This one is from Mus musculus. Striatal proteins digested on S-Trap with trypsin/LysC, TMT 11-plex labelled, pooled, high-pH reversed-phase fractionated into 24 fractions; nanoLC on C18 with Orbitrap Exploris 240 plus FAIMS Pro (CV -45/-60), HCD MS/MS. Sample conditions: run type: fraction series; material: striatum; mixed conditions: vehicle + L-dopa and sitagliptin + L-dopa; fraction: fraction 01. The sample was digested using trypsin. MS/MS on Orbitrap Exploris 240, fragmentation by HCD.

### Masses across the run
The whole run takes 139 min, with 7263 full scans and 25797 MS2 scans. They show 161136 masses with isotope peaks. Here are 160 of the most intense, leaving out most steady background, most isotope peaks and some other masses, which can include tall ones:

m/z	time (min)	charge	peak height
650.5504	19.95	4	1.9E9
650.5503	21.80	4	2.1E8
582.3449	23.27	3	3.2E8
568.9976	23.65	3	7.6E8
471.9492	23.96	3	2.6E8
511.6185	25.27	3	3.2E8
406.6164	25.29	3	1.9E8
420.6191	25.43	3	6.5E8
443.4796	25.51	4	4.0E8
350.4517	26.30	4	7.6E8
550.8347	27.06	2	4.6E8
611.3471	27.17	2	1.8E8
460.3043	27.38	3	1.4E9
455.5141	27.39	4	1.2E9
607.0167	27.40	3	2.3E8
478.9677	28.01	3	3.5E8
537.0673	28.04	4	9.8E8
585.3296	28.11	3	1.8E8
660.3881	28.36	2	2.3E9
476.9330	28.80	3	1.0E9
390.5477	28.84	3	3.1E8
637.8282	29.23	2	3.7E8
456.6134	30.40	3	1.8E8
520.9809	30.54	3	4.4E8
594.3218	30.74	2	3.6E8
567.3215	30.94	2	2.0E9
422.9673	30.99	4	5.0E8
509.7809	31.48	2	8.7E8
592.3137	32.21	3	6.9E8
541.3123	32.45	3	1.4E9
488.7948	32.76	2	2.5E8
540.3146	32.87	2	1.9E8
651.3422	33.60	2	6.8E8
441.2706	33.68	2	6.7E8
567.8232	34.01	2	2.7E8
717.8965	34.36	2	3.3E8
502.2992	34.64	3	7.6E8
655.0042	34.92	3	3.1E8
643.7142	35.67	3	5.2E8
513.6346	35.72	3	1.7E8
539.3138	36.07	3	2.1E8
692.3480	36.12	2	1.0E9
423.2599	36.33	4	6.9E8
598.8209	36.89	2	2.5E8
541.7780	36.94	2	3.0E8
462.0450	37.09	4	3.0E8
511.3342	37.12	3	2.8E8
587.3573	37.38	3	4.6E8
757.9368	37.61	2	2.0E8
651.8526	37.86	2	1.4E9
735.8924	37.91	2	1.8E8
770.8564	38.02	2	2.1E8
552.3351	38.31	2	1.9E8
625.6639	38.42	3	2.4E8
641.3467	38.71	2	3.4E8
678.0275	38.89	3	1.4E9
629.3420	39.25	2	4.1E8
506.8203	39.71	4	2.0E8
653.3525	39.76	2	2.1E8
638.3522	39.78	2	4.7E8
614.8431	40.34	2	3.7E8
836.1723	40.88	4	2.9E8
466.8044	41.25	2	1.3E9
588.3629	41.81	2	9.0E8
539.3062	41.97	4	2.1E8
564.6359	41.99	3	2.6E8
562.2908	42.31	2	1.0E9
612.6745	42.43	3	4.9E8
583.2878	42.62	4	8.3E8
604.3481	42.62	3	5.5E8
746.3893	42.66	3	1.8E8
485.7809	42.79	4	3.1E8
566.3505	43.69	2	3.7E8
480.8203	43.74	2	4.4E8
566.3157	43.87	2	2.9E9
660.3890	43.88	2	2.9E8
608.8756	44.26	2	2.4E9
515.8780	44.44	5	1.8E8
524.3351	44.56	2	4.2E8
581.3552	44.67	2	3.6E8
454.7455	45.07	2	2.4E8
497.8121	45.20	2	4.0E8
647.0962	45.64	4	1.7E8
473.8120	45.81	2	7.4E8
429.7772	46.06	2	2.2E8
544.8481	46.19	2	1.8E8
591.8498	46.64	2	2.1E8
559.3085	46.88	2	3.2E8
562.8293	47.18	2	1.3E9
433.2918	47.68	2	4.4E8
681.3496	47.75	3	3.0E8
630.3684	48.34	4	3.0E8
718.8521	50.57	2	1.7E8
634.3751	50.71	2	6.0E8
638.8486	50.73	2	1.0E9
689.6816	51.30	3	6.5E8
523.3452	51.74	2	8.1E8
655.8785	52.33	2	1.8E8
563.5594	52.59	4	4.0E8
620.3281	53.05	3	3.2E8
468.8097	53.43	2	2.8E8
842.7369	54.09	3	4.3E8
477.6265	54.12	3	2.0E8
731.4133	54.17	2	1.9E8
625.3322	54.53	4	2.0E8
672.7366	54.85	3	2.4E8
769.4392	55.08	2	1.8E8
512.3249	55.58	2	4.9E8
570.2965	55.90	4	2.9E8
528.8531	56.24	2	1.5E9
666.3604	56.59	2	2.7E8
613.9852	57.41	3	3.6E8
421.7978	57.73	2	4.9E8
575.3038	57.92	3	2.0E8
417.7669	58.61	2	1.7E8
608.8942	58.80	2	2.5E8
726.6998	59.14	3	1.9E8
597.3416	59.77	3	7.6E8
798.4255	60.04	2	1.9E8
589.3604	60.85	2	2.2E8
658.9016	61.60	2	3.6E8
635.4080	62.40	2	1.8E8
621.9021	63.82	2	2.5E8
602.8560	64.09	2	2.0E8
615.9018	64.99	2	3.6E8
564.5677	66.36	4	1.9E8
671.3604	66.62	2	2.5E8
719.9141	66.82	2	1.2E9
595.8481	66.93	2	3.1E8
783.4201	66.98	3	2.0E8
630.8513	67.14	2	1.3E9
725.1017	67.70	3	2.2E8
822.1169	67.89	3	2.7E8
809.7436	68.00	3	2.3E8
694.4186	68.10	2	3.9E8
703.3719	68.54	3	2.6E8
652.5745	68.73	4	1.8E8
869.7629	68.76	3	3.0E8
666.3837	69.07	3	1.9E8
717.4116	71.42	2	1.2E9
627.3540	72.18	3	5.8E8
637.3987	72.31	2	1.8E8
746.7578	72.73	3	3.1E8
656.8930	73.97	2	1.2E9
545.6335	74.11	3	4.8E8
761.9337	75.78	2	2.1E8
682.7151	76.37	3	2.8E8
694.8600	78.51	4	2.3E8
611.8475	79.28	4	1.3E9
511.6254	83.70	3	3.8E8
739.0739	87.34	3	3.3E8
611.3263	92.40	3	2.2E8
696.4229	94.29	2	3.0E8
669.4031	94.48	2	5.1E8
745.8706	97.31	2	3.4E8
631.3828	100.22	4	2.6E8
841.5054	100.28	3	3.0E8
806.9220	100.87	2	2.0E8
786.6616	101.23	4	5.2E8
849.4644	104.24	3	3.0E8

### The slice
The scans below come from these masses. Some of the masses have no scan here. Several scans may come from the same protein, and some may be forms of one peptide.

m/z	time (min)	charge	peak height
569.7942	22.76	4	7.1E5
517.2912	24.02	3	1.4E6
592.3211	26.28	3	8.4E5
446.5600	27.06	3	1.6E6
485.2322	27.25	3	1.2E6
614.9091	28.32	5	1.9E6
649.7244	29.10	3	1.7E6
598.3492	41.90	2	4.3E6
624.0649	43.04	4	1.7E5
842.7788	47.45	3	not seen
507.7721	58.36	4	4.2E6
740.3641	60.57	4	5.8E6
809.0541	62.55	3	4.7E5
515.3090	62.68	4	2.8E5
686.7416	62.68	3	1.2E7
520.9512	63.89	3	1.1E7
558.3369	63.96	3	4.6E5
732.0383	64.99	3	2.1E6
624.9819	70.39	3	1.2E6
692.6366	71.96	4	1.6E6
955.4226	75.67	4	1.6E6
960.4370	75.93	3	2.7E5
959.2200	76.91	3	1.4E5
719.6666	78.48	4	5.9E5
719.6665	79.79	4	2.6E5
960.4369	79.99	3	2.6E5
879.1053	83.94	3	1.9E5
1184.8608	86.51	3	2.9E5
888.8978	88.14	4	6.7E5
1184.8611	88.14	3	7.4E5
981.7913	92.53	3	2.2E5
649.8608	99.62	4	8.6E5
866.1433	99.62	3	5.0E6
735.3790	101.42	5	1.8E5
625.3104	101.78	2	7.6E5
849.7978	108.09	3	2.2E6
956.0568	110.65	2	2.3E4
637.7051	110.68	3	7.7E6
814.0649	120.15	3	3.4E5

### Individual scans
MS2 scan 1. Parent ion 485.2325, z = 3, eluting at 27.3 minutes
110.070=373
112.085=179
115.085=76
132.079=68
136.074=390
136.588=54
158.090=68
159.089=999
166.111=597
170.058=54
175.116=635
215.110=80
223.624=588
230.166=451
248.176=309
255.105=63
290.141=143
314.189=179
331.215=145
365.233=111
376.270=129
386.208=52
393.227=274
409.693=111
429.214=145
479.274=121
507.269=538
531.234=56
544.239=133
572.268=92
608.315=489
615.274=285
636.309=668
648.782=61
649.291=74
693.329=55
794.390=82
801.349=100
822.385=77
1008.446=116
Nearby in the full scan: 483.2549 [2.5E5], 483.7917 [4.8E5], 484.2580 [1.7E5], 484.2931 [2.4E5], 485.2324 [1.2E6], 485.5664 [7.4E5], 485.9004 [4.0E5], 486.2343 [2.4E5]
Interpreted peaks: [(175.12, "y1"), (331.22, "y2"), (166.11, "y2^2"), (223.62, "y3^2"), (409.69, "y6^2"), (531.23, "y8^2"), (393.23, "b1"), (507.27, "b2"), (636.31, "b3"), (822.39, "b4"), (1008.45, "b6"), (158.09, "y1-NH3"), (314.19, "y2-NH3"), (429.21, "y3-NH3"), (215.11, "y3-NH3^2"), (544.24, "y4-NH3"), (615.27, "y5-NH3"), (801.35, "y6-NH3"), (365.23, "a1"), (479.27, "a2"), (608.32, "a3"), (794.39, "a4"), (112.09, "immonium R-NH3"), (136.07, "immonium Y"), (159.09, "immonium W"), (230.17, "cleaved tag")]
Best match: (tmt)-YNEWADDRR
Estimated probability: 99%
Protein: Pre-mRNA-splicing factor ATP-dependent RNA helicase PRP16 (Dhx38, Q80X98)

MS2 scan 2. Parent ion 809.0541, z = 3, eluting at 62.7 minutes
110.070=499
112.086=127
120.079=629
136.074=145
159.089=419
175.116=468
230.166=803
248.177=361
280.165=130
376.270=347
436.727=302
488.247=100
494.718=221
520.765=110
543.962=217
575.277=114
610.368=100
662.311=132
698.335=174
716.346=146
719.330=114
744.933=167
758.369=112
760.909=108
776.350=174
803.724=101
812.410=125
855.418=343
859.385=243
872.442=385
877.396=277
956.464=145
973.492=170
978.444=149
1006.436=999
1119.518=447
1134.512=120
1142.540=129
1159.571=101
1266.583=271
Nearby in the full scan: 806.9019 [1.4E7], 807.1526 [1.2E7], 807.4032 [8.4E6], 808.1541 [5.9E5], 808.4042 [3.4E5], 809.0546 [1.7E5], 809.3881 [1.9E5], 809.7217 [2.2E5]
Interpreted peaks: [(175.12, "y1"), (280.17, "y4^2"), (872.44, "y7"), (436.73, "y7^2"), (973.49, "y8"), (1159.57, "y9"), (488.25, "b2"), (575.28, "b3"), (662.31, "b4"), (719.33, "b5"), (776.35, "b6"), (877.40, "b7"), (1006.44, "b8"), (1119.52, "b9"), (1266.58, "b10"), (758.37, "y6-NH3"), (855.42, "y7-NH3"), (956.46, "y8-NH3"), (1142.54, "y9-NH3"), (859.39, "b7-H2O"), (978.44, "a8"), (698.34, "int. PSEEVR"), (112.09, "immonium R-NH3"), (120.08, "immonium F"), (159.09, "immonium W"), (230.17, "cleaved tag")]
Best match: (tmt)-EESSGGTELFWTPSEEVRR
Estimated probability: 99%
Protein: Oxysterol-binding protein-related protein 5 (Osbpl5, Q9ER64)

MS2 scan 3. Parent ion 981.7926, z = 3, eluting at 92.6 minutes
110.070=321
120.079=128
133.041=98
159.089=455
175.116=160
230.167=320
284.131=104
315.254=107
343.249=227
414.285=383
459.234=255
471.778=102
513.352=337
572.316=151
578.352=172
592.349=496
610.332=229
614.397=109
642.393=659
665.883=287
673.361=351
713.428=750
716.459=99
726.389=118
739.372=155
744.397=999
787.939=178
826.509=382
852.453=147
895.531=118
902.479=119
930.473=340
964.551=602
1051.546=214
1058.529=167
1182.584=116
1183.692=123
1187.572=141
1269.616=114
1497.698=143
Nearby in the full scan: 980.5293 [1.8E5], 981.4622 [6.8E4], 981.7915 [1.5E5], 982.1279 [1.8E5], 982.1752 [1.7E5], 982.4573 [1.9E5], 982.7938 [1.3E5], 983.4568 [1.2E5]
Interpreted peaks: [(175.12, "y1"), (610.33, "y5"), (739.37, "y6"), (852.45, "y7"), (1051.55, "y9"), (1182.58, "y10"), (1269.62, "y11"), (1497.70, "y13"), (459.23, "b2"), (572.32, "b3"), (673.36, "b4"), (744.40, "b5"), (930.47, "b6"), (1058.53, "b7"), (1187.57, "b8"), (726.39, "b5-H2O"), (902.48, "a6"), (110.07, "immonium H"), (133.04, "immonium C(cam)"), (159.09, "immonium W"), (230.17, "cleaved tag")]
Best match: (tmt)-NDITAWQEC(cam)VNNSMAQLEHQAVR
Estimated probability: 99%
Protein: Pre-mRNA-splicing factor SPF27 (Bcas2, Q9D287)

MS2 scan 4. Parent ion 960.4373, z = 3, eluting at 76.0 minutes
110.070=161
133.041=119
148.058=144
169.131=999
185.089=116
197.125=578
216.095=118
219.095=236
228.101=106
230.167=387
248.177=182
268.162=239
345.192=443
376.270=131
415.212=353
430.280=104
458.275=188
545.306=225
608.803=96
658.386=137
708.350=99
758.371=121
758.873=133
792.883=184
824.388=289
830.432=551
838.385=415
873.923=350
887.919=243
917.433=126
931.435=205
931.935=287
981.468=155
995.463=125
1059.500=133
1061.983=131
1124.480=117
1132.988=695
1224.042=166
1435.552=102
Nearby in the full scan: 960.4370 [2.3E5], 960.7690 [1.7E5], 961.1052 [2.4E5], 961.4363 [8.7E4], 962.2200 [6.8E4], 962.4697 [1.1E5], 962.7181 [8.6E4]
Interpreted peaks: [(148.06, "y1"), (219.10, "y2"), (415.21, "y4"), (345.19, "b1"), (458.28, "b2"), (545.31, "b3"), (658.39, "b4"), (830.43, "b6"), (1059.50, "b9"), (758.37, "b14^2"), (838.39, "b15^2"), (887.92, "b16^2"), (931.44, "b17^2"), (995.46, "b18^2"), (1132.99, "b20^2"), (1124.48, "b20-NH3^2"), (1224.04, "b22-H2O^2"), (430.28, "a2"), (169.13, "int. PV-CO"), (185.09, "int. SP"), (197.13, "int. PV"), (216.10, "int. SQ"), (268.16, "int. PVA"), (133.04, "immonium C(cam)"), (230.17, "cleaved tag"), (758.87, "b14^2 iso1"), (931.94, "b17^2 iso1")]
Best match: (tmt)-DLSLGN(deam)GGDRAGATC(cam)VSQC(cam)DLSPVAE
Estimated probability: 98%
Protein: Cytoplasmic tRNA 2-thiolation protein 1 (Ctu1, Q99J10)

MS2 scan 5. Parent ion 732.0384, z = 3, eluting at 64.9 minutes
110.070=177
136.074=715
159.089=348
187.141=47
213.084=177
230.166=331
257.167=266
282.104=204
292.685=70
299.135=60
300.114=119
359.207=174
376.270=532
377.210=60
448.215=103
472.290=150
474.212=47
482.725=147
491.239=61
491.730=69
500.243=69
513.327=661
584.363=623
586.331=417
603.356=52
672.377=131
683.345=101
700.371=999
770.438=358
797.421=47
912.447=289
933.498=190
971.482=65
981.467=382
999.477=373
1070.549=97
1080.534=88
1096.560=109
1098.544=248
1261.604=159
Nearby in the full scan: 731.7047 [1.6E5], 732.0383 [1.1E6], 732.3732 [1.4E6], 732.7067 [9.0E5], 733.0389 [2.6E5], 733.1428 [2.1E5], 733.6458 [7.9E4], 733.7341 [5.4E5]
Interpreted peaks: [(376.27, "y1"), (513.33, "y2"), (257.17, "y2^2"), (584.36, "y3"), (292.69, "y3^2"), (770.44, "y4"), (933.50, "y5"), (1096.56, "y6"), (359.21, "b1"), (472.29, "b2"), (586.33, "b3"), (700.37, "b4"), (797.42, "b5"), (912.45, "b6"), (999.48, "b7"), (1098.54, "b8"), (1261.60, "b9"), (377.21, "y4-NH3^2"), (683.35, "b4-NH3"), (981.47, "b7-H2O"), (1080.53, "b8-H2O"), (672.38, "a4"), (971.48, "a7"), (1070.55, "a8"), (213.08, "int. PD"), (282.10, "int. PDS-H2O"), (300.11, "int. PDS"), (110.07, "immonium H"), (136.07, "immonium Y"), (159.09, "immonium W"), (230.17, "cleaved tag")]
Best match: (tmt)-EINNPDSVYYWAHK(tmt)
Estimated probability: 99%
Protein: Deoxyhypusine synthase (Dhps, Q3TXU5)

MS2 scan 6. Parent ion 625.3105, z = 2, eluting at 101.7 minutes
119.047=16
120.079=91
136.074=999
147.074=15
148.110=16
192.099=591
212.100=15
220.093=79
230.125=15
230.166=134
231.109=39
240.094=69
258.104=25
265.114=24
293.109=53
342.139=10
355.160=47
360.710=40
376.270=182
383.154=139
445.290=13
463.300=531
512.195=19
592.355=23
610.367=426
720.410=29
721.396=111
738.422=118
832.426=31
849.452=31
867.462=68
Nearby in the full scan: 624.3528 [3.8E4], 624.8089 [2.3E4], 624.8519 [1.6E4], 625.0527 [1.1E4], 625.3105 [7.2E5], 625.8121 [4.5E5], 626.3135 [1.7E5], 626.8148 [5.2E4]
Interpreted peaks: -
Best match: no peptide assigned

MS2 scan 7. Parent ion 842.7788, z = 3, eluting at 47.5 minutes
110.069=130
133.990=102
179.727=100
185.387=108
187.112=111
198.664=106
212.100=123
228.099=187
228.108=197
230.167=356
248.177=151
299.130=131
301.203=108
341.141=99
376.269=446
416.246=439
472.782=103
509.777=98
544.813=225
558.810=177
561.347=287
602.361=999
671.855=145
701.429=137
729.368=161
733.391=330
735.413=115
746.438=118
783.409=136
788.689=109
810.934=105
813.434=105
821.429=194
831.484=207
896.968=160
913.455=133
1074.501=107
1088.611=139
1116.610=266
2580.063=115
Interpreted peaks: [(376.27, "y1"), (602.36, "y3"), (701.43, "y4"), (831.48, "b3"), (416.25, "b3^2"), (1116.61, "b6"), (558.81, "b6^2"), (671.86, "b8^2"), (913.46, "b13^2"), (1088.61, "a6"), (299.13, "int. NPS"), (341.14, "int. PEN"), (230.17, "cleaved tag")]
Best match: (tmt)-EK(tmt)N(deam)EGVPENPSNAVPEK(tmt)
Estimated probability: 85%
Protein: Small ribosomal subunit protein uS15m (Mrps15, Q9DC71)

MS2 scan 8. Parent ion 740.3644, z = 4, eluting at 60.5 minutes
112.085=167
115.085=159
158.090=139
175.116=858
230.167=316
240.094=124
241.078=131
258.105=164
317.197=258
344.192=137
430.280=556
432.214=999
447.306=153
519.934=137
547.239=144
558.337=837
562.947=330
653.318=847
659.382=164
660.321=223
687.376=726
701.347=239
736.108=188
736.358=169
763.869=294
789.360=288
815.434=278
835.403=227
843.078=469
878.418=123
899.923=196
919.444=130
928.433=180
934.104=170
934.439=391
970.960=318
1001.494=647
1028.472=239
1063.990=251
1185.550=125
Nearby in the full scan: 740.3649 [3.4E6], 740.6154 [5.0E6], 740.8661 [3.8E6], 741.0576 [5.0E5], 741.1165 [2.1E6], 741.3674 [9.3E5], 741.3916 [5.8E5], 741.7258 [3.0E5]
Interpreted peaks: [(175.12, "y1"), (432.21, "y3"), (547.24, "y4"), (660.32, "y5"), (789.36, "y6"), (701.35, "y12^2"), (519.93, "y13^3"), (562.95, "y14^3"), (653.32, "y17^3"), (317.20, "b1"), (430.28, "b2"), (558.34, "b3"), (687.38, "b4"), (815.43, "b5"), (1001.49, "b7"), (843.08, "b21^3"), (158.09, "y1-NH3"), (928.43, "y7-NH3"), (835.40, "y14-NH3^2"), (899.92, "y15-NH3^2"), (970.96, "y17-NH3^2"), (1028.47, "y18-NH3^2"), (1063.99, "y19-NH3^2"), (659.38, "a4"), (736.11, "p-NH3^4"), (240.09, "int. QE-H2O"), (258.11, "int. QE"), (112.09, "immonium R-NH3"), (230.17, "cleaved tag"), (736.36, "p-NH3^4 iso1")]
Best match: (tmt)-SLQEQADAAEERAGSLQRELDQER
Estimated probability: 99%
Protein: Tropomyosin 1, alpha (Tpm1, E9Q455)

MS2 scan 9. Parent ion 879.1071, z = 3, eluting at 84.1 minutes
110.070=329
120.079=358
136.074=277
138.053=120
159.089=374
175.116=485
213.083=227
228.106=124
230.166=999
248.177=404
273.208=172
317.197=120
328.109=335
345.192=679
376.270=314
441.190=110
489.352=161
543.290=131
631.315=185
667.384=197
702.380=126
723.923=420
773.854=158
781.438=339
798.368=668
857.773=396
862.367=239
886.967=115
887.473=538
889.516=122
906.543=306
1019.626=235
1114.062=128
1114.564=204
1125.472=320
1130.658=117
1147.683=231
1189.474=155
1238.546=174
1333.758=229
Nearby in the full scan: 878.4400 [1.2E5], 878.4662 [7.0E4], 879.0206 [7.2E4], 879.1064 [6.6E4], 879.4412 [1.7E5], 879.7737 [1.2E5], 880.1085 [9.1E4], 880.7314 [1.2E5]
Interpreted peaks: [(175.12, "y1"), (906.54, "y6"), (1019.63, "y7"), (1147.68, "y8"), (1333.76, "y9"), (667.38, "y9^2"), (723.92, "y10^2"), (781.44, "y11^2"), (887.47, "y13^2"), (345.19, "b1"), (543.29, "b3"), (862.37, "b6"), (1189.47, "b9"), (889.52, "y6-NH3"), (1130.66, "y8-NH3"), (798.37, "b6-CH4SO"), (1125.47, "b9-CH4SO"), (317.20, "a1"), (857.77, "p-CH4SO^3"), (213.08, "int. DP"), (328.11, "int. DPD"), (441.19, "int. PDDI"), (159.09, "immonium W"), (230.17, "cleaved tag")]
Best match: (tmt)-DPTGM(ox)DPDDIWQLSSSLK(tmt)R
Estimated probability: 99%
Protein: Signal peptidase complex subunit 2 (Spcs2, Q9CYN2)

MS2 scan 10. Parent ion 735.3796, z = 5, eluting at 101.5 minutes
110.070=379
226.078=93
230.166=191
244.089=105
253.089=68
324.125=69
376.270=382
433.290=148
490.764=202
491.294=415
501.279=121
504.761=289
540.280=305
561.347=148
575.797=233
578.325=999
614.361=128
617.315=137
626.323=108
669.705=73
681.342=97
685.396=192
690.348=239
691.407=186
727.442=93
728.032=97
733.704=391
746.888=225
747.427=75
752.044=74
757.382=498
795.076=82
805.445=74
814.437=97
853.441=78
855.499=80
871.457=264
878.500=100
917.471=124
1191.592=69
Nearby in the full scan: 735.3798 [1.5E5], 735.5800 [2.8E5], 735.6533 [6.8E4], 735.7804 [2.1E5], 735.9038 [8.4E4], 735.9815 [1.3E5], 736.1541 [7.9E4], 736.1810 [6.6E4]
Interpreted peaks: [(376.27, "y1"), (491.29, "y2"), (578.33, "y3"), (691.41, "y4"), (805.45, "y5"), (685.40, "b4"), (814.44, "b5"), (871.46, "b6"), (504.76, "b7^2"), (540.28, "b8^2"), (575.80, "b9^2"), (626.32, "b10^2"), (690.35, "b11^2"), (746.89, "b12^2"), (853.44, "b14^2"), (917.47, "b15^2"), (733.70, "b18^3"), (757.38, "b19^3"), (795.08, "b20^3"), (617.32, "b10-H2O^2"), (681.34, "b11-H2O^2"), (226.08, "int. EN-H2O"), (244.09, "int. EN"), (253.09, "int. HD"), (324.13, "int. EGH"), (110.07, "immonium H"), (230.17, "cleaved tag")]
Best match: (tmt)-NLIDEGHAATQLVNQLHDAIIENENLSDK(tmt)
Estimated probability: 99%
Protein: Replication factor C subunit 4 (Rfc4, Q99J62)

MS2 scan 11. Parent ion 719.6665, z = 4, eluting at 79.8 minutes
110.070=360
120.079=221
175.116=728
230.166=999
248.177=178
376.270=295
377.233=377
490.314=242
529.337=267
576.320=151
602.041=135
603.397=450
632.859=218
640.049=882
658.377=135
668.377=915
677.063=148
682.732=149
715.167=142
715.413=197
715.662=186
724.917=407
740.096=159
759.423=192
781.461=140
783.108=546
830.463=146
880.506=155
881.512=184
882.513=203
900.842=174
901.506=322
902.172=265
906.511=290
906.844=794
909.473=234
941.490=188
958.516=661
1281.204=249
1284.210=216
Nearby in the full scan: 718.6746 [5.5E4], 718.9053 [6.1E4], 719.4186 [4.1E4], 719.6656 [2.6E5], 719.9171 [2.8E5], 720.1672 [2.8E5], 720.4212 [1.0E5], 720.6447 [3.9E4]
Interpreted peaks: [(175.12, "y1"), (529.34, "y4"), (658.38, "y5"), (759.42, "y6"), (830.46, "y7"), (958.52, "y8"), (377.23, "b1"), (490.31, "b2"), (603.40, "b3"), (640.05, "b10^3"), (682.73, "b11^3"), (740.10, "b13^3"), (783.11, "b14^3"), (941.49, "y8-NH3"), (715.17, "p-H2O^4"), (715.41, "p-NH3^4"), (120.08, "immonium F"), (230.17, "cleaved tag"), (715.66, "p-NH3^4 iso1")]
Best match: (tmt)-FLLINK(tmt)K(tmt)EEDQATEILQR
Estimated probability: 99%
Protein: Solute carrier family 2, facilitated glucose transporter member 3 (Slc2a3, P32037)

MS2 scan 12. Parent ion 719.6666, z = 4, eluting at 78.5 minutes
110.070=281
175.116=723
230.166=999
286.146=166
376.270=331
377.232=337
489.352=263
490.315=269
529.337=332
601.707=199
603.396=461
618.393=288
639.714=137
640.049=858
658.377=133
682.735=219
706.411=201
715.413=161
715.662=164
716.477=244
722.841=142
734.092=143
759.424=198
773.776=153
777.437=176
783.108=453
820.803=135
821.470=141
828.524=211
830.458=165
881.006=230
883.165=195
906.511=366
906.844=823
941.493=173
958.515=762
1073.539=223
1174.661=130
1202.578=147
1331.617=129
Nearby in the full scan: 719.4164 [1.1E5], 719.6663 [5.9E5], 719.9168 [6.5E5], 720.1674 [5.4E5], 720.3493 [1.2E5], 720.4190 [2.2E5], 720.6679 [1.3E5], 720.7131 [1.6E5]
Same precursor as scan 11. The peaks in common include that scan's b11^3, b14^3, y1, y4, y5, y6, y7 and y8.
Interpreted peaks: [(175.12, "y1"), (529.34, "y4"), (658.38, "y5"), (759.42, "y6"), (830.46, "y7"), (958.52, "y8"), (1073.54, "y9"), (1202.58, "y10"), (1331.62, "y11"), (377.23, "b1"), (490.32, "b2"), (603.40, "b3"), (716.48, "b4"), (601.71, "b9^3"), (640.05, "b10^3"), (682.74, "b11^3"), (706.41, "b12^3"), (783.11, "b14^3"), (820.80, "b15^3"), (286.15, "y2-NH3"), (941.49, "y8-NH3"), (828.52, "b8-H2O^2"), (715.41, "p-NH3^4"), (230.17, "cleaved tag"), (715.66, "p-NH3^4 iso1")]
Best match: (tmt)-FLLINK(tmt)K(tmt)EEDQATEILQR
Estimated probability: 99%
Protein: Solute carrier family 2, facilitated glucose transporter member 3 (Slc2a3, P32037)

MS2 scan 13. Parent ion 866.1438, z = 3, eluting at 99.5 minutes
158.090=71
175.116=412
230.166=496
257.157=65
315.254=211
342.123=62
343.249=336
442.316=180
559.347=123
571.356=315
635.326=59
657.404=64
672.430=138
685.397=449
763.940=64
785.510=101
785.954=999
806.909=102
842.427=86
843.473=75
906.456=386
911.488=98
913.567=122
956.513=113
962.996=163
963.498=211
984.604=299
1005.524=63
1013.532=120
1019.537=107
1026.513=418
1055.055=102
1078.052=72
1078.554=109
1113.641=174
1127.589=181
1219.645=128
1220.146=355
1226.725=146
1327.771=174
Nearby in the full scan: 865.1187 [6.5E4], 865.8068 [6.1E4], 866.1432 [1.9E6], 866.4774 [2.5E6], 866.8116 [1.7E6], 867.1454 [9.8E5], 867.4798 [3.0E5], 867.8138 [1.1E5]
Interpreted peaks: [(175.12, "y1"), (559.35, "y5"), (672.43, "y6"), (785.51, "y7"), (913.57, "y8"), (984.60, "y9"), (1113.64, "y10"), (1226.73, "y11"), (1327.77, "y12"), (785.95, "y14^2"), (843.47, "y15^2"), (956.51, "y17^2"), (1013.53, "y18^2"), (1078.05, "y19^2"), (1127.59, "y20^2"), (343.25, "b1"), (442.32, "b2"), (571.36, "b3"), (685.40, "b4"), (911.49, "b6"), (1026.51, "b7"), (635.33, "b9^2"), (806.91, "b12^2"), (842.43, "b13^2"), (906.46, "b14^2"), (963.00, "b15^2"), (1019.54, "b16^2"), (1055.06, "b17^2"), (158.09, "y1-NH3"), (257.16, "y2-NH3"), (315.25, "a1"), (657.40, "a4"), (342.12, "int. PED"), (230.17, "cleaved tag"), (963.50, "b15^2 iso1"), (1078.55, "y19^2 iso1")]
Best match: (tmt)-IVENPEDSRTLEAQIIALTVR
Estimated probability: 99%
Protein: Small ribosomal subunit protein uS15m (Mrps15, Q9DC71)

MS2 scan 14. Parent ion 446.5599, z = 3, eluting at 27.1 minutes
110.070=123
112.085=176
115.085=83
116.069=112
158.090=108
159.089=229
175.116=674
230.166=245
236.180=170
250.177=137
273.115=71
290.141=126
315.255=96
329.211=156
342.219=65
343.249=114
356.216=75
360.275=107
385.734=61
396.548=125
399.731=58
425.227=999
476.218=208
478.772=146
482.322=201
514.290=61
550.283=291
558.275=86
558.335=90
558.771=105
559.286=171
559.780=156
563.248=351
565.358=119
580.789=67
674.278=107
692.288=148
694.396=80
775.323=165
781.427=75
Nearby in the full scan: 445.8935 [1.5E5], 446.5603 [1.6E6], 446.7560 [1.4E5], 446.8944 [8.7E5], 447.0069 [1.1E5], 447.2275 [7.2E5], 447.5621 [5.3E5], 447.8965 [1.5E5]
Interpreted peaks: [(175.12, "y1"), (290.14, "y2"), (476.22, "y3"), (563.25, "y4"), (692.29, "y5"), (343.25, "b1"), (250.18, "b2^2"), (158.09, "y1-NH3"), (273.12, "y2-NH3"), (674.28, "y5-H2O"), (775.32, "y6-CH4SO"), (482.32, "b2-NH3"), (315.26, "a1"), (425.23, "p-CH4SO^3"), (112.09, "immonium R-NH3"), (159.09, "immonium W"), (230.17, "cleaved tag")]
Best match: (tmt)-LRM(ox)ESWDR
Estimated probability: 99%
Protein: NADH dehydrogenase [ubiquinone] 1 beta subcomplex subunit 9 (Ndufb9, Q9CQJ8)

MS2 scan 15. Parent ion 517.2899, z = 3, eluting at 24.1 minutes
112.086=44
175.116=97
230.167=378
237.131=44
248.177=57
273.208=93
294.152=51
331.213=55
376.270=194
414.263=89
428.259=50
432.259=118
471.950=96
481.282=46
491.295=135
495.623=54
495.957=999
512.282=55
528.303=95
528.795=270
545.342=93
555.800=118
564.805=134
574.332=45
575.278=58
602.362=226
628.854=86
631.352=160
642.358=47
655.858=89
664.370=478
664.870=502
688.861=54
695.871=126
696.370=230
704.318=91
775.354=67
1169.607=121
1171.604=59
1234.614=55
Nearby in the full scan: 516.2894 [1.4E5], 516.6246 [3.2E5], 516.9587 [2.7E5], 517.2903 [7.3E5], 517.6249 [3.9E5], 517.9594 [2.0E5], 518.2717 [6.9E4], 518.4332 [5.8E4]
Interpreted peaks: [(376.27, "y1"), (491.30, "y2"), (331.21, "b1"), (432.26, "b2"), (545.34, "b3"), (602.36, "b4"), (428.26, "b6^2"), (574.33, "y3-CH4SO"), (631.35, "y4-CH4SO"), (495.96, "p-CH4SO^3"), (112.09, "immonium R-NH3"), (230.17, "cleaved tag")]
Best match: (tmt)-TTLGPRGM(ox)DK(tmt)
Estimated probability: 95%
Protein: T-complex protein 1 subunit eta (Cct7, P80313)

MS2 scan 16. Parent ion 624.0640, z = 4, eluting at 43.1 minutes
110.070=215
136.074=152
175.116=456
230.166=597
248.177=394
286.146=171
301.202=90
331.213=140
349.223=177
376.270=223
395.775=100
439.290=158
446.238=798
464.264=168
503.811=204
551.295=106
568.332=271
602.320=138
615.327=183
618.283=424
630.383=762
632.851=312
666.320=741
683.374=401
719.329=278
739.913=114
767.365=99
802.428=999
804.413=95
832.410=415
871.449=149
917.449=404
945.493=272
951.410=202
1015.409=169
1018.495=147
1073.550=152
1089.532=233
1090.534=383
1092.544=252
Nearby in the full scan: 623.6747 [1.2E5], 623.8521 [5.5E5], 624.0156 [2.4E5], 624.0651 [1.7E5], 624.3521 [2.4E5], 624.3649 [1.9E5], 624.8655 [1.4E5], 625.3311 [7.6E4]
Interpreted peaks: [(376.27, "y1"), (395.78, "y3^2"), (439.29, "y4^2"), (503.81, "y5^2"), (568.33, "y6^2"), (632.85, "y7^2"), (683.37, "y8^2"), (739.91, "y9^2"), (301.20, "b1"), (464.26, "b2"), (551.30, "b3"), (666.32, "b4"), (1015.41, "b7"), (951.41, "b7-CH4SO"), (136.07, "immonium Y"), (230.17, "cleaved tag")]
Best match: (tmt)-AYSDM(ox)SDLTEEESGK(tmt)K(tmt)
Estimated probability: 99%
Protein: Regulator of microtubule dynamics protein 3 (Rmdn3, Q3UJU9)

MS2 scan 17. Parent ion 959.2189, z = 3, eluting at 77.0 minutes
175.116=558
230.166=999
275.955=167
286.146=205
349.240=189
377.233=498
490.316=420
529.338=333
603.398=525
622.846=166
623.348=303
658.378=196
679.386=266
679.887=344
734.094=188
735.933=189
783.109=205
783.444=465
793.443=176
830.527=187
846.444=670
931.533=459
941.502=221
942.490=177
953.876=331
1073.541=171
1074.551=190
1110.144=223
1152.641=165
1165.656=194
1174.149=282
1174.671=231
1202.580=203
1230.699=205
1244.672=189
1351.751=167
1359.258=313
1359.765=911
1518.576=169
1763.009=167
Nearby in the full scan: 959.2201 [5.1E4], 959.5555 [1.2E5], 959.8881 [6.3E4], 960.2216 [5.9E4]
Same neutral mass as scan 11, in a different charge state, but 3 min earlier. Recurring here: that scan's b1, b2, b3, y1, y4 and y5.
Interpreted peaks: [(175.12, "y1"), (529.34, "y4"), (658.38, "y5"), (1073.54, "y9"), (1202.58, "y10"), (377.23, "b1"), (490.32, "b2"), (603.40, "b3"), (830.53, "b5"), (1174.15, "b14^2"), (1230.70, "b15^2"), (286.15, "y2-NH3"), (1165.66, "b14-NH3^2"), (349.24, "a1"), (230.17, "cleaved tag"), (1074.55, "y9 iso1")]
Best match: (tmt)-FLLINK(tmt)K(tmt)EEDQATEILQR
Estimated probability: 99%
Protein: Solute carrier family 2, facilitated glucose transporter member 3 (Slc2a3, P32037)

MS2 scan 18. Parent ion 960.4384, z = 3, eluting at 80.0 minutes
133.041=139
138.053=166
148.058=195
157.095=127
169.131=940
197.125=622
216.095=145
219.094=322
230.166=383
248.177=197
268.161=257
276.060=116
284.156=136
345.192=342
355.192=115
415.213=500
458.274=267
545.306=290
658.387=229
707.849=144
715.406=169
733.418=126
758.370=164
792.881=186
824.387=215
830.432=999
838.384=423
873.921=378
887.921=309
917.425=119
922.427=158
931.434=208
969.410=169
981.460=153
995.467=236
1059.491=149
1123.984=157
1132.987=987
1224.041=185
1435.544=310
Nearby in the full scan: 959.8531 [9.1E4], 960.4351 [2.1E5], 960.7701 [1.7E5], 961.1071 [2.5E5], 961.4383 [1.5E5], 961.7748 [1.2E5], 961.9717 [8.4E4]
The same precursor as scan 4, but 4 min later. The peaks in common include that scan's b15^2, b16^2, b17^2, b18^2, b20^2, y1, y2 and y4.
Interpreted peaks: [(148.06, "y1"), (219.09, "y2"), (415.21, "y4"), (345.19, "b1"), (458.27, "b2"), (545.31, "b3"), (658.39, "b4"), (715.41, "b5"), (830.43, "b6"), (1059.49, "b9"), (707.85, "b13^2"), (758.37, "b14^2"), (838.38, "b15^2"), (887.92, "b16^2"), (931.43, "b17^2"), (995.47, "b18^2"), (1132.99, "b20^2"), (922.43, "b17-H2O^2"), (1123.98, "b20-H2O^2"), (1224.04, "b22-H2O^2"), (169.13, "int. PV-CO"), (197.13, "int. PV"), (216.10, "int. SQ"), (268.16, "int. PVA"), (276.06, "int. C(cam)D"), (284.16, "int. SPV"), (355.19, "int. SPVA"), (133.04, "immonium C(cam)"), (230.17, "cleaved tag")]
Best match: (tmt)-DLSLGN(deam)GGDRAGATC(cam)VSQC(cam)DLSPVAE
Estimated probability: 99%
Protein: Cytoplasmic tRNA 2-thiolation protein 1 (Ctu1, Q99J10)

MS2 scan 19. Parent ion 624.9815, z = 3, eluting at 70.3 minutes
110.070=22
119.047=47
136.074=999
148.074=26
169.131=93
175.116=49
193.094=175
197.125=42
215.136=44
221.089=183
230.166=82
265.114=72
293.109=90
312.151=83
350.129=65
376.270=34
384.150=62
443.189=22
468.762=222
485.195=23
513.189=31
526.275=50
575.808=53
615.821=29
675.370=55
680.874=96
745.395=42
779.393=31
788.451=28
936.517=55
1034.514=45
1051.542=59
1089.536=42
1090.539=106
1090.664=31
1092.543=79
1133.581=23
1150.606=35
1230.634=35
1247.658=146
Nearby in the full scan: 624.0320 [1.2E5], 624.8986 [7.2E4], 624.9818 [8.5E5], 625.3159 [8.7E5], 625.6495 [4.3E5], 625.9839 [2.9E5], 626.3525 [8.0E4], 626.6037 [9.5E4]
Interpreted peaks: [(175.12, "y1"), (936.52, "y5"), (468.76, "y5^2"), (1051.54, "y6"), (526.28, "y6^2"), (1150.61, "y7"), (575.81, "y7^2"), (1247.66, "y8"), (680.87, "y9^2"), (745.40, "y10^2"), (221.09, "b2"), (384.15, "b3"), (513.19, "b4"), (675.37, "y3-NH3"), (788.45, "y4-NH3"), (1034.51, "y6-NH3"), (1133.58, "y7-NH3"), (1230.63, "y8-NH3"), (615.82, "y8-NH3^2"), (193.09, "a2"), (485.20, "a4"), (169.13, "int. PV-CO"), (197.13, "int. PV"), (265.11, "int. YE-CO"), (293.11, "int. YE"), (312.15, "int. PVD"), (350.13, "int. GYE"), (443.19, "int. PVDM"), (136.07, "immonium Y"), (230.17, "cleaved tag")]
Best match: YGYEIPVDMLC(cam)K(tmt)R
Estimated probability: 99%
Protein: Proteasome subunit alpha type-6 (Psma6, Q9QUM9)

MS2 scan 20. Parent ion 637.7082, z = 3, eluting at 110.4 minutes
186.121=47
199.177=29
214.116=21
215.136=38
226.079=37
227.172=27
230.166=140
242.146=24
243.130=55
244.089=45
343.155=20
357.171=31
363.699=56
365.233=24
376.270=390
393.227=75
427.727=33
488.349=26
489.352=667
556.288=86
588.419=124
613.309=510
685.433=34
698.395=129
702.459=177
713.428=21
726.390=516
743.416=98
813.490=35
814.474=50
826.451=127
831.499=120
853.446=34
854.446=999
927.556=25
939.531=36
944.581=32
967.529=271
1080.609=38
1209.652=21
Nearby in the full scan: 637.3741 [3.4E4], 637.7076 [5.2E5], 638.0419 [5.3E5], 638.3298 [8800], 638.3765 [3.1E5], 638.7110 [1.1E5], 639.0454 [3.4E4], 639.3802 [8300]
Interpreted peaks: [(376.27, "y1"), (489.35, "y2"), (588.42, "y3"), (702.46, "y4"), (831.50, "y5"), (944.58, "y6"), (393.23, "b1"), (556.29, "b2"), (613.31, "b3"), (726.39, "b4"), (854.45, "b5"), (967.53, "b6"), (1080.61, "b7"), (1209.65, "b8"), (685.43, "y4-NH3"), (813.49, "y5-H2O"), (814.47, "y5-NH3"), (927.56, "y6-NH3"), (365.23, "a1"), (698.40, "a4"), (826.45, "a5"), (939.53, "a6"), (186.12, "int. NV-CO"), (199.18, "int. IL-CO"), (214.12, "int. NV"), (215.14, "int. LE-CO"), (226.08, "int. EN-H2O"), (227.17, "int. IL"), (242.15, "int. LQ"), (243.13, "int. LE"), (244.09, "int. EN"), (343.16, "int. ENV"), (357.17, "int. LEN"), (230.17, "cleaved tag")]
Best match: (tmt)-YYGLQILENVIK(tmt)
Estimated probability: 99%
Protein: Exportin-1 (Xpo1, Q6P5F9)

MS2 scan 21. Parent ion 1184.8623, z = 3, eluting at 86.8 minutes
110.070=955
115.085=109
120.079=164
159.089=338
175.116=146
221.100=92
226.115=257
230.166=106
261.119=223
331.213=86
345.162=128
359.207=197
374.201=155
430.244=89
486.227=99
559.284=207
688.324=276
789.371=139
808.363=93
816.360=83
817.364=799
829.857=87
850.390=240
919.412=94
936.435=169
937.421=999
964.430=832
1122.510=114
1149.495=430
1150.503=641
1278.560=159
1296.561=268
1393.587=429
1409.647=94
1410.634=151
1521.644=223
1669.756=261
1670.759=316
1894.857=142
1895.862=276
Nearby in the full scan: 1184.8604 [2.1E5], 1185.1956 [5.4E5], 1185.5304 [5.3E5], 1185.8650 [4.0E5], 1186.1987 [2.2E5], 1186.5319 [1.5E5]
Interpreted peaks: [(175.12, "y1"), (226.12, "y3^2"), (850.39, "y8"), (937.42, "y9"), (1149.50, "y11"), (1296.56, "y12"), (1409.65, "y13"), (1669.76, "y15"), (1894.86, "y17"), (359.21, "b1"), (430.24, "b2"), (559.28, "b3"), (688.32, "b4"), (817.36, "b5"), (964.43, "b6"), (1150.50, "b7"), (1278.56, "b8"), (1393.59, "b9"), (1521.64, "b10"), (829.86, "b11^2"), (261.12, "y4-NH3^2"), (919.41, "y9-H2O"), (331.21, "a1"), (789.37, "a5"), (936.44, "a6"), (1122.51, "a7"), (374.20, "int. PYI"), (486.23, "int. PQPY"), (110.07, "immonium H"), (120.08, "immonium F"), (159.09, "immonium W"), (230.17, "cleaved tag"), (1670.76, "y15 iso1"), (1895.86, "y17 iso1")]
Best match: (tmt)-EAEEEFWQN(deam)QHPQPYIFPDSPGGTSFER
Estimated probability: 90%
Protein: NADH dehydrogenase [ubiquinone] 1 beta subcomplex subunit 9 (Ndufb9, Q9CQJ8)

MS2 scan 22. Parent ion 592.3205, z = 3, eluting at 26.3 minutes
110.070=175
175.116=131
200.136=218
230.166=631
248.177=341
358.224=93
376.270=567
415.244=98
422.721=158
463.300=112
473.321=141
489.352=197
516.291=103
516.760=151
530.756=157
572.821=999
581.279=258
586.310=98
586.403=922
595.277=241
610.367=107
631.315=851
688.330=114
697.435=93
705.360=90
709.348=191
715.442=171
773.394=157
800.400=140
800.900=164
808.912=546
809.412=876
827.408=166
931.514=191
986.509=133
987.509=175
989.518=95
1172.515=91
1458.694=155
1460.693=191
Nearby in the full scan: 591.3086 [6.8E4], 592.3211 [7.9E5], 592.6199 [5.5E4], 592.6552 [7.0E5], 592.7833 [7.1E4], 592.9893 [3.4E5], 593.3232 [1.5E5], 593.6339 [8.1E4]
Interpreted peaks: [(376.27, "y1"), (489.35, "y2"), (586.40, "y3"), (715.44, "y4"), (931.51, "y6"), (572.82, "y8^2"), (358.22, "b2"), (415.24, "b3"), (516.29, "b4"), (631.32, "b5"), (688.33, "b6"), (422.72, "b7^2"), (530.76, "b9^2"), (595.28, "b10^2"), (697.44, "y4-H2O"), (827.41, "b7-NH3"), (1172.52, "b10-NH3"), (586.31, "p-H2O^3"), (230.17, "cleaved tag")]
Best match: (tmt)-GAGTDGRSEEPLK(tmt)
Estimated probability: 99%
Protein: Lysine-specific demethylase 3B (Kdm3b, Q6ZPY7)

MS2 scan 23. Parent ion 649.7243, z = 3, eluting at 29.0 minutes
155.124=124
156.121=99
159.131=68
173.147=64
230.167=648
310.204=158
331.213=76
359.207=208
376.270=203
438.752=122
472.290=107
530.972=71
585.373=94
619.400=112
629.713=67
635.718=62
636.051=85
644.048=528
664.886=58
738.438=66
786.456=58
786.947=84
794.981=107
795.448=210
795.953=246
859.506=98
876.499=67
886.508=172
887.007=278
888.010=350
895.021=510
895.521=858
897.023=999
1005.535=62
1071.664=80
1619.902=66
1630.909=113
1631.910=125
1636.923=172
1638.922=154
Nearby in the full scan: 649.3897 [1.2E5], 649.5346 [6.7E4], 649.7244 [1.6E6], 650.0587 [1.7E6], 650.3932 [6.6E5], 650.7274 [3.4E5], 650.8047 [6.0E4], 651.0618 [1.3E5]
Interpreted peaks: [(376.27, "y1"), (619.40, "y3"), (310.20, "y3^2"), (876.50, "y5"), (438.75, "y5^2"), (1005.54, "y6"), (738.44, "y8^2"), (794.98, "y9^2"), (359.21, "b1"), (472.29, "b2"), (585.37, "b3"), (1071.66, "b5"), (664.89, "b7^2"), (786.46, "b9^2"), (331.21, "a1"), (644.05, "p-NH3^3"), (230.17, "cleaved tag")]
Best match: (tmt)-EILK(tmt)EQESRK(tmt)
Estimated probability: 99%
Protein: Parkinson disease protein 7 homolog (Park7, Q99LX0)

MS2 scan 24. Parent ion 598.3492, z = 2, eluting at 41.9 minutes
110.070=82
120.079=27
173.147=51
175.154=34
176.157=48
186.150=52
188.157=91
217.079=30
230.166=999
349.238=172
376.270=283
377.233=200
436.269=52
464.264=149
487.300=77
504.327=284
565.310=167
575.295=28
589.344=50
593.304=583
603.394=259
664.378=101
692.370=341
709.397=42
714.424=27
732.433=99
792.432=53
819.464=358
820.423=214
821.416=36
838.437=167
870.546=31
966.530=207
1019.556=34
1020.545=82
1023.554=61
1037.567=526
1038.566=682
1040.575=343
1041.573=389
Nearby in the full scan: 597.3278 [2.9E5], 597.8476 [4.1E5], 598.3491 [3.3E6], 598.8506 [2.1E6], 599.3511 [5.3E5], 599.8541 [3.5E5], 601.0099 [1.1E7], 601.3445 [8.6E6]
Interpreted peaks: -
Best match: unknown

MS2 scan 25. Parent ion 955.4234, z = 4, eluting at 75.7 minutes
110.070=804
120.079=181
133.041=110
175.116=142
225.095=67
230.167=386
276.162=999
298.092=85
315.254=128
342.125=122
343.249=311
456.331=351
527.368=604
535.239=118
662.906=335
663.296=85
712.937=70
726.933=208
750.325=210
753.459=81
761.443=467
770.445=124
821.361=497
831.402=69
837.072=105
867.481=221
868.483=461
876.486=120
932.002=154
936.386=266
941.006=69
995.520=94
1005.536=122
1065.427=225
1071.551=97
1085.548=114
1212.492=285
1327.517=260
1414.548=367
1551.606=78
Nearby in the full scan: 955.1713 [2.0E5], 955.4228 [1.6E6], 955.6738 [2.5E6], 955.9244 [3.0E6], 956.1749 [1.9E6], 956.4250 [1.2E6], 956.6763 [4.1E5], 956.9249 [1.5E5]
Interpreted peaks: -
Best match: not identified

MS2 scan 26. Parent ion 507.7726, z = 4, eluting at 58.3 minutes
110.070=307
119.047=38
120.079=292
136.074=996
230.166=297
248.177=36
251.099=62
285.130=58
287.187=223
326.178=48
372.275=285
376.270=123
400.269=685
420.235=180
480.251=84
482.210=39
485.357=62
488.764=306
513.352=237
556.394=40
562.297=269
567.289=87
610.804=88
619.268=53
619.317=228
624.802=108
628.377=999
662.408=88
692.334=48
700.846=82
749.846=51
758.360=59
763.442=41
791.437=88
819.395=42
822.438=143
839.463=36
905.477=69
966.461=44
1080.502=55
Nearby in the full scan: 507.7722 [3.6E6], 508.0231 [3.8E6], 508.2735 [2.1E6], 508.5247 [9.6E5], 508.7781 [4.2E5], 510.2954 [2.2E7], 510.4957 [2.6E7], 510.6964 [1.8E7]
Interpreted peaks: [(376.27, "y1"), (839.46, "y4"), (420.24, "y4^2"), (488.76, "y5^2"), (326.18, "y5^3"), (562.30, "y6^2"), (619.32, "y7^2"), (700.85, "y8^2"), (758.36, "y9^2"), (287.19, "b1"), (400.27, "b2"), (513.35, "b3"), (628.38, "b4"), (791.44, "b5"), (905.48, "b6"), (662.41, "y3-NH3"), (822.44, "y4-NH3"), (480.25, "y5-NH3^2"), (610.80, "y7-NH3^2"), (692.33, "y8-NH3^2"), (749.85, "y9-NH3^2"), (372.28, "a2"), (485.36, "a3"), (763.44, "a5"), (285.13, "int. FH"), (110.07, "immonium H"), (120.08, "immonium F"), (136.07, "immonium Y"), (230.17, "cleaved tag")]
Best match: (tmt)-GLIDYNFHC(cam)FRK(tmt)
Estimated probability: 99%
Protein: Ras-related GTP-binding protein C (Rragc, Q99K70) (or a close relative)

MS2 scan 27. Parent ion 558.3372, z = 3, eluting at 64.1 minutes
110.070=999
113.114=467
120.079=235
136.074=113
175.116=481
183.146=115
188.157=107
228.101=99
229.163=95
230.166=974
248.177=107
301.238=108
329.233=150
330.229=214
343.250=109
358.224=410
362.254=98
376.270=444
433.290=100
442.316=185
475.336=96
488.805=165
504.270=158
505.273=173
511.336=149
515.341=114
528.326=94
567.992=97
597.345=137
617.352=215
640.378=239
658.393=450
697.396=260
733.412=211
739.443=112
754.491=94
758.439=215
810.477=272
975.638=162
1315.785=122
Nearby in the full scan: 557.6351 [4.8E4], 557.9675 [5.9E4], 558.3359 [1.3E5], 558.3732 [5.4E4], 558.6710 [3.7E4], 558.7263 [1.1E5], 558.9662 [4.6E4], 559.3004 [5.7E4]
Interpreted peaks: [(175.12, "y1"), (488.81, "y6^2"), (1315.79, "y9"), (658.39, "y9^2"), (358.22, "b1"), (697.40, "b4"), (810.48, "b5"), (515.34, "y2-NH3"), (733.41, "y4-NH3"), (330.23, "a1"), (230.17, "cleaved tag")]
Best match: (tmt)-QPIELLSMK(tmt)R
Estimated probability: 90%
Protein: Pre-mRNA-splicing factor SPF27 (Bcas2, Q9D287)

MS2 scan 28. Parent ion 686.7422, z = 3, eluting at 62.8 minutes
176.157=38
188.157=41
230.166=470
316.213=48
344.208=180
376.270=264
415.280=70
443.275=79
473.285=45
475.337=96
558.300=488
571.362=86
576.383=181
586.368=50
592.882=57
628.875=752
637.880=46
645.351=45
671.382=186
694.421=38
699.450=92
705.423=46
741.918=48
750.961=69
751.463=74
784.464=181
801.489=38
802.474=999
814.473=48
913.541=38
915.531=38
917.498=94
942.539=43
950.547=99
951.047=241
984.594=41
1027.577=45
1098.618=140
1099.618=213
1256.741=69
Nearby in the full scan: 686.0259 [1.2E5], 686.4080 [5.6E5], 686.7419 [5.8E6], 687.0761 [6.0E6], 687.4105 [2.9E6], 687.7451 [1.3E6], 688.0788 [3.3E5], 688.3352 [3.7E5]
Interpreted peaks: [(376.27, "y1"), (475.34, "y2"), (576.38, "y3"), (705.42, "y4"), (802.47, "y5"), (917.50, "y6"), (637.88, "y7^2"), (694.42, "y8^2"), (750.96, "y9^2"), (344.21, "b1"), (443.28, "b2"), (558.30, "b3"), (671.38, "b4"), (784.46, "b5"), (571.36, "b6^2"), (1256.74, "b7"), (628.88, "b7^2"), (741.92, "b9^2"), (316.21, "a1"), (415.28, "a2"), (473.29, "int. K(tmt)D"), (586.37, "int. LK(tmt)D"), (699.45, "int. DILK(tmt)"), (230.17, "cleaved tag"), (751.46, "y9^2 iso1")]
Best match: (tmt)-NVDILK(tmt)DPETVK(tmt)
Estimated probability: 99%
Protein: Exportin-1 (Xpo1, Q6P5F9)

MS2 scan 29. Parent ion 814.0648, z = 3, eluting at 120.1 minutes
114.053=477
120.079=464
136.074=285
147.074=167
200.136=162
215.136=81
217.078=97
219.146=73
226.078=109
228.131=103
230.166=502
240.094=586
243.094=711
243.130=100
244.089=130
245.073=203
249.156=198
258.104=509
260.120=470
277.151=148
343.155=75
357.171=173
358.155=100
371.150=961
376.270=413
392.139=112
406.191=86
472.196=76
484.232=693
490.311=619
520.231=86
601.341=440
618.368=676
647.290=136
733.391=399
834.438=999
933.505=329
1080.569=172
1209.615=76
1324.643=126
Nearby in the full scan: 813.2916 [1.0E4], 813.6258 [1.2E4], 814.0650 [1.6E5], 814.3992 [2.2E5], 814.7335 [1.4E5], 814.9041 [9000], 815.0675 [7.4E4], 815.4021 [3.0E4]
Interpreted peaks: [(376.27, "y1"), (490.31, "y2"), (618.37, "y3"), (733.39, "y4"), (834.44, "y5"), (933.51, "y6"), (1080.57, "y7"), (1209.62, "y8"), (1324.64, "y9"), (114.05, "b1"), (243.09, "b2"), (371.15, "b3"), (484.23, "b4"), (647.29, "b5"), (601.34, "y3-NH3"), (343.16, "a3"), (200.14, "int. NI-CO"), (215.14, "int. LE-CO"), (217.08, "int. TD"), (226.08, "int. EN-H2O"), (228.13, "int. NI"), (240.09, "int. EQ-H2O"), (243.13, "int. LE"), (244.09, "int. EN"), (245.07, "int. DE"), (249.16, "int. LY-CO"), (258.10, "int. EQ"), (277.15, "int. LY"), (357.17, "int. LEN"), (358.16, "int. IDE"), (392.14, "int. DEF"), (406.19, "int. YLE"), (472.20, "int. ENID"), (520.23, "int. YLEN"), (120.08, "immonium F"), (136.07, "immonium Y"), (230.17, "cleaved tag")]
Best match: (ac)-AEQLYLENIDEFVTDQNK(tmt)
Estimated probability: 99%
Protein: DNA polymerase delta subunit 3 (Pold3, Q9EQ28)

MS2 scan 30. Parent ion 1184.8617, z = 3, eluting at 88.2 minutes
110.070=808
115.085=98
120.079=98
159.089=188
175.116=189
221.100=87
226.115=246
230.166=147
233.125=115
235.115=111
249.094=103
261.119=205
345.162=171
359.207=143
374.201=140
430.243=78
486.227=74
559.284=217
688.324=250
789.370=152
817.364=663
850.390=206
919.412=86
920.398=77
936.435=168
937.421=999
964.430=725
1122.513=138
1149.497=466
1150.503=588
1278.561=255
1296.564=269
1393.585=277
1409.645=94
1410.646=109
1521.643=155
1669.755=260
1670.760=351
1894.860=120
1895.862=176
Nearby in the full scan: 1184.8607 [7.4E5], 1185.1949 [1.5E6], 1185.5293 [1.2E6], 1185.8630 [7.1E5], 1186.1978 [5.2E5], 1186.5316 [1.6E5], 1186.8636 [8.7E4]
Same precursor as scan 21. Recurring here: that scan's y3^2, y8, y9, y11, y12, y13, y15 and y17.
Interpreted peaks: [(175.12, "y1"), (226.12, "y3^2"), (850.39, "y8"), (937.42, "y9"), (1149.50, "y11"), (1296.56, "y12"), (1409.65, "y13"), (1669.76, "y15"), (1894.86, "y17"), (359.21, "b1"), (430.24, "b2"), (559.28, "b3"), (688.32, "b4"), (817.36, "b5"), (964.43, "b6"), (1150.50, "b7"), (1278.56, "b8"), (1393.59, "b9"), (1521.64, "b10"), (261.12, "y4-NH3^2"), (919.41, "y9-H2O"), (920.40, "y9-NH3"), (789.37, "a5"), (936.44, "a6"), (1122.51, "a7"), (235.12, "int. HP"), (374.20, "int. PYI"), (486.23, "int. PQPY"), (110.07, "immonium H"), (120.08, "immonium F"), (159.09, "immonium W"), (230.17, "cleaved tag"), (1410.65, "y13 iso1"), (1670.76, "y15 iso1"), (1895.86, "y17 iso1")]
Best match: (tmt)-EAEEEFWQN(deam)QHPQPYIFPDSPGGTSFER
Estimated probability: 95%
Protein: NADH dehydrogenase [ubiquinone] 1 beta subcomplex subunit 9 (Ndufb9, Q9CQJ8)

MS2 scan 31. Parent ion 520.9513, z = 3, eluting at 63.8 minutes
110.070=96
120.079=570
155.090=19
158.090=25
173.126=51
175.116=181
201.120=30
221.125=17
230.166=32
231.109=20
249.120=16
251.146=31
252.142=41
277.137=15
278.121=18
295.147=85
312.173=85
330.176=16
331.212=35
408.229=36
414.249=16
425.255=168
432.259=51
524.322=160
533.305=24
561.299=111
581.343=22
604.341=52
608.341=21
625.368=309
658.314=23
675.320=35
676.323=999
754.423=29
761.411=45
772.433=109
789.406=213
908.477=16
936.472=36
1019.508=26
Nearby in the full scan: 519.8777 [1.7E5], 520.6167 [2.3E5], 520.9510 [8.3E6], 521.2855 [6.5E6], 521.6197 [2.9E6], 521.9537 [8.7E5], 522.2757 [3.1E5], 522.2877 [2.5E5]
Interpreted peaks: [(175.12, "y1"), (312.17, "y2"), (425.26, "y3"), (524.32, "y4"), (625.37, "y5"), (772.43, "y6"), (331.21, "b1"), (432.26, "b2"), (561.30, "b3"), (676.32, "b4"), (789.41, "b5"), (936.47, "b6"), (158.09, "y1-NH3"), (295.15, "y2-NH3"), (408.23, "y3-NH3"), (608.34, "y5-NH3"), (754.42, "y6-H2O"), (414.25, "b2-H2O"), (658.31, "b4-H2O"), (1019.51, "b7-H2O"), (533.31, "a3"), (761.41, "a5"), (908.48, "a6"), (173.13, "int. TV-CO"), (201.12, "int. TV"), (221.13, "int. FT-CO"), (231.11, "int. FT-H2O"), (249.12, "int. FT"), (251.15, "int. IH"), (110.07, "immonium H"), (120.08, "immonium F"), (230.17, "cleaved tag")]
Best match: (tmt)-TTEDLFTVIHR
Estimated probability: 99%
Protein: NHS-like protein 2 (Nhsl2, B1AXH1)

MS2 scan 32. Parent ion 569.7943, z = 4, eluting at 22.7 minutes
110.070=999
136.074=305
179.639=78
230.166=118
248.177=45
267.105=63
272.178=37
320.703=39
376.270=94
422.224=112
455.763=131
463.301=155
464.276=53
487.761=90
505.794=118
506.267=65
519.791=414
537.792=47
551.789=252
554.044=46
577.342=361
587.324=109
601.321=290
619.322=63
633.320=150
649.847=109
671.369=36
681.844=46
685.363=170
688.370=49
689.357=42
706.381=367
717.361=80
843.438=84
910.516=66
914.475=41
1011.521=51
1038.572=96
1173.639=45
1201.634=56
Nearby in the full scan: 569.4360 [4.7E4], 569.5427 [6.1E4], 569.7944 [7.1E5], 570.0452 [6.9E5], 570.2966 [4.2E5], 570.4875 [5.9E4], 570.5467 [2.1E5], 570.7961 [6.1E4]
Interpreted peaks: [(376.27, "y1"), (463.30, "y2"), (577.34, "y3"), (706.38, "y4"), (843.44, "y5"), (422.22, "y5^2"), (914.48, "y6"), (1011.52, "y7"), (506.27, "y7^2"), (487.76, "b6^2"), (551.79, "b7^2"), (633.32, "b8^2"), (681.84, "b9^2"), (717.36, "b10^2"), (688.37, "y4-H2O"), (689.36, "y4-NH3"), (910.52, "b6-CH4SO"), (1038.57, "b7-CH4SO"), (1201.63, "b8-CH4SO"), (267.11, "int. HE"), (110.07, "immonium H"), (136.07, "immonium Y"), (230.17, "cleaved tag")]
Best match: (tmt)-RM(ox)QALEQYPAHENSK(tmt)
Estimated probability: 99%
Protein: mRNA cap guanine-N(7) methyltransferase (Rnmt, Q9D0L8)

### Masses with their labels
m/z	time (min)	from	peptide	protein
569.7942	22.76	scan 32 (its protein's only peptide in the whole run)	(tmt)-RM(ox)QALEQYPAHENSK(tmt)	Rnmt (rests on one peptide)
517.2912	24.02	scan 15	(tmt)-TTLGPRGM(ox)DK(tmt)	Cct7
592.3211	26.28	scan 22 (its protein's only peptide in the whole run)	(tmt)-GAGTDGRSEEPLK(tmt)	Kdm3b (rests on one peptide)
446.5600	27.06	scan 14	(tmt)-LRM(ox)ESWDR	Ndufb9
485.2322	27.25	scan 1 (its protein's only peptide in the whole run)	(tmt)-YNEWADDRR	Dhx38 (rests on one peptide)
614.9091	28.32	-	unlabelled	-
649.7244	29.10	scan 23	(tmt)-EILK(tmt)EQESRK(tmt)	Park7
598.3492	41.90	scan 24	unlabelled	-
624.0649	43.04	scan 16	(tmt)-AYSDM(ox)SDLTEEESGK(tmt)K(tmt)	Rmdn3
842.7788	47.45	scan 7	(tmt)-EK(tmt)N(deam)EGVPENPSNAVPEK(tmt)	Mrps15
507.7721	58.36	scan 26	(tmt)-GLIDYNFHC(cam)FRK(tmt)	Rragc (or a close relative)
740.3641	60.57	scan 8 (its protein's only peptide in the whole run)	(tmt)-SLQEQADAAEERAGSLQRELDQER	Tpm1 (rests on one peptide)
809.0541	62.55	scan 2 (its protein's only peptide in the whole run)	(tmt)-EESSGGTELFWTPSEEVRR	Osbpl5 (rests on one peptide)
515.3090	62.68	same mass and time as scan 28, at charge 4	(tmt)-NVDILK(tmt)DPETVK(tmt)	Xpo1
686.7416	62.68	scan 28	(tmt)-NVDILK(tmt)DPETVK(tmt)	Xpo1
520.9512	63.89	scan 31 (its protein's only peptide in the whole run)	(tmt)-TTEDLFTVIHR	Nhsl2 (rests on one peptide)
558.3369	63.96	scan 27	(tmt)-QPIELLSMK(tmt)R	Bcas2
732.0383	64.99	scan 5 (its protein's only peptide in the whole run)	(tmt)-EINNPDSVYYWAHK(tmt)	Dhps (rests on one peptide)
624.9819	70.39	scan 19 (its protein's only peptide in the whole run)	YGYEIPVDMLC(cam)K(tmt)R	Psma6 (rests on one peptide)
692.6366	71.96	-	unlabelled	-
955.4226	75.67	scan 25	unlabelled	-
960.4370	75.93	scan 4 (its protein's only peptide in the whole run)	(tmt)-DLSLGN(deam)GGDRAGATC(cam)VSQC(cam)DLSPVAE	Ctu1 (rests on one peptide)
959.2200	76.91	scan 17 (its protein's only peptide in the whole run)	(tmt)-FLLINK(tmt)K(tmt)EEDQATEILQR	Slc2a3 (rests on one peptide)
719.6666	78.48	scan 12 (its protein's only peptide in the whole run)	(tmt)-FLLINK(tmt)K(tmt)EEDQATEILQR	Slc2a3 (rests on one peptide)
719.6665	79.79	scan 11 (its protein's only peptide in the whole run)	(tmt)-FLLINK(tmt)K(tmt)EEDQATEILQR	Slc2a3 (rests on one peptide)
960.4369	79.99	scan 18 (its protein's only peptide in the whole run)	(tmt)-DLSLGN(deam)GGDRAGATC(cam)VSQC(cam)DLSPVAE	Ctu1 (rests on one peptide)
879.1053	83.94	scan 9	(tmt)-DPTGM(ox)DPDDIWQLSSSLK(tmt)R	Spcs2
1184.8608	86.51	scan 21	(tmt)-EAEEEFWQN(deam)QHPQPYIFPDSPGGTSFER	Ndufb9
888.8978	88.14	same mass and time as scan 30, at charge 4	(tmt)-EAEEEFWQN(deam)QHPQPYIFPDSPGGTSFER	Ndufb9
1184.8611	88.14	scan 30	(tmt)-EAEEEFWQN(deam)QHPQPYIFPDSPGGTSFER	Ndufb9
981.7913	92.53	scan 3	(tmt)-NDITAWQEC(cam)VNNSMAQLEHQAVR	Bcas2
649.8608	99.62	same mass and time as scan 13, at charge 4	(tmt)-IVENPEDSRTLEAQIIALTVR	Mrps15
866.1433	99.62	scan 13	(tmt)-IVENPEDSRTLEAQIIALTVR	Mrps15
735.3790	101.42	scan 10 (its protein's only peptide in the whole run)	(tmt)-NLIDEGHAATQLVNQLHDAIIENENLSDK(tmt)	Rfc4 (rests on one peptide)
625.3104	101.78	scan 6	unlabelled	-
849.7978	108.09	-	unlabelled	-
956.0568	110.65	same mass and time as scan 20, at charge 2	(tmt)-YYGLQILENVIK(tmt)	Xpo1
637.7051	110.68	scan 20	(tmt)-YYGLQILENVIK(tmt)	Xpo1
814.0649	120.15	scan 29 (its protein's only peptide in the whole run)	(ac)-AEQLYLENIDEFVTDQNK(tmt)	Pold3 (rests on one peptide)

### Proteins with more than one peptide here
- Scans 3 and 27: 2 peptides of Pre-mRNA-splicing factor SPF27 (Bcas2, Q9D287). These scans cover residues 77-86 and 98-120 of its 225 residues.
- Scans 7 and 13: 2 peptides of Small ribosomal subunit protein uS15m (Mrps15, Q9DC71). These scans cover residues 116-136 and 238-254 of its 258 residues.
- Scans 14, 21 and 30: 2 peptides of NADH dehydrogenase [ubiquinone] 1 beta subcomplex subunit 9 (Ndufb9, Q9CQJ8). These scans cover residues 66-93 and 128-135 of its 179 residues.
- Scans 20 and 28: 2 peptides of Exportin-1 (Xpo1, Q6P5F9). These scans cover residues 77-88 and 675-686 of its 1071 residues.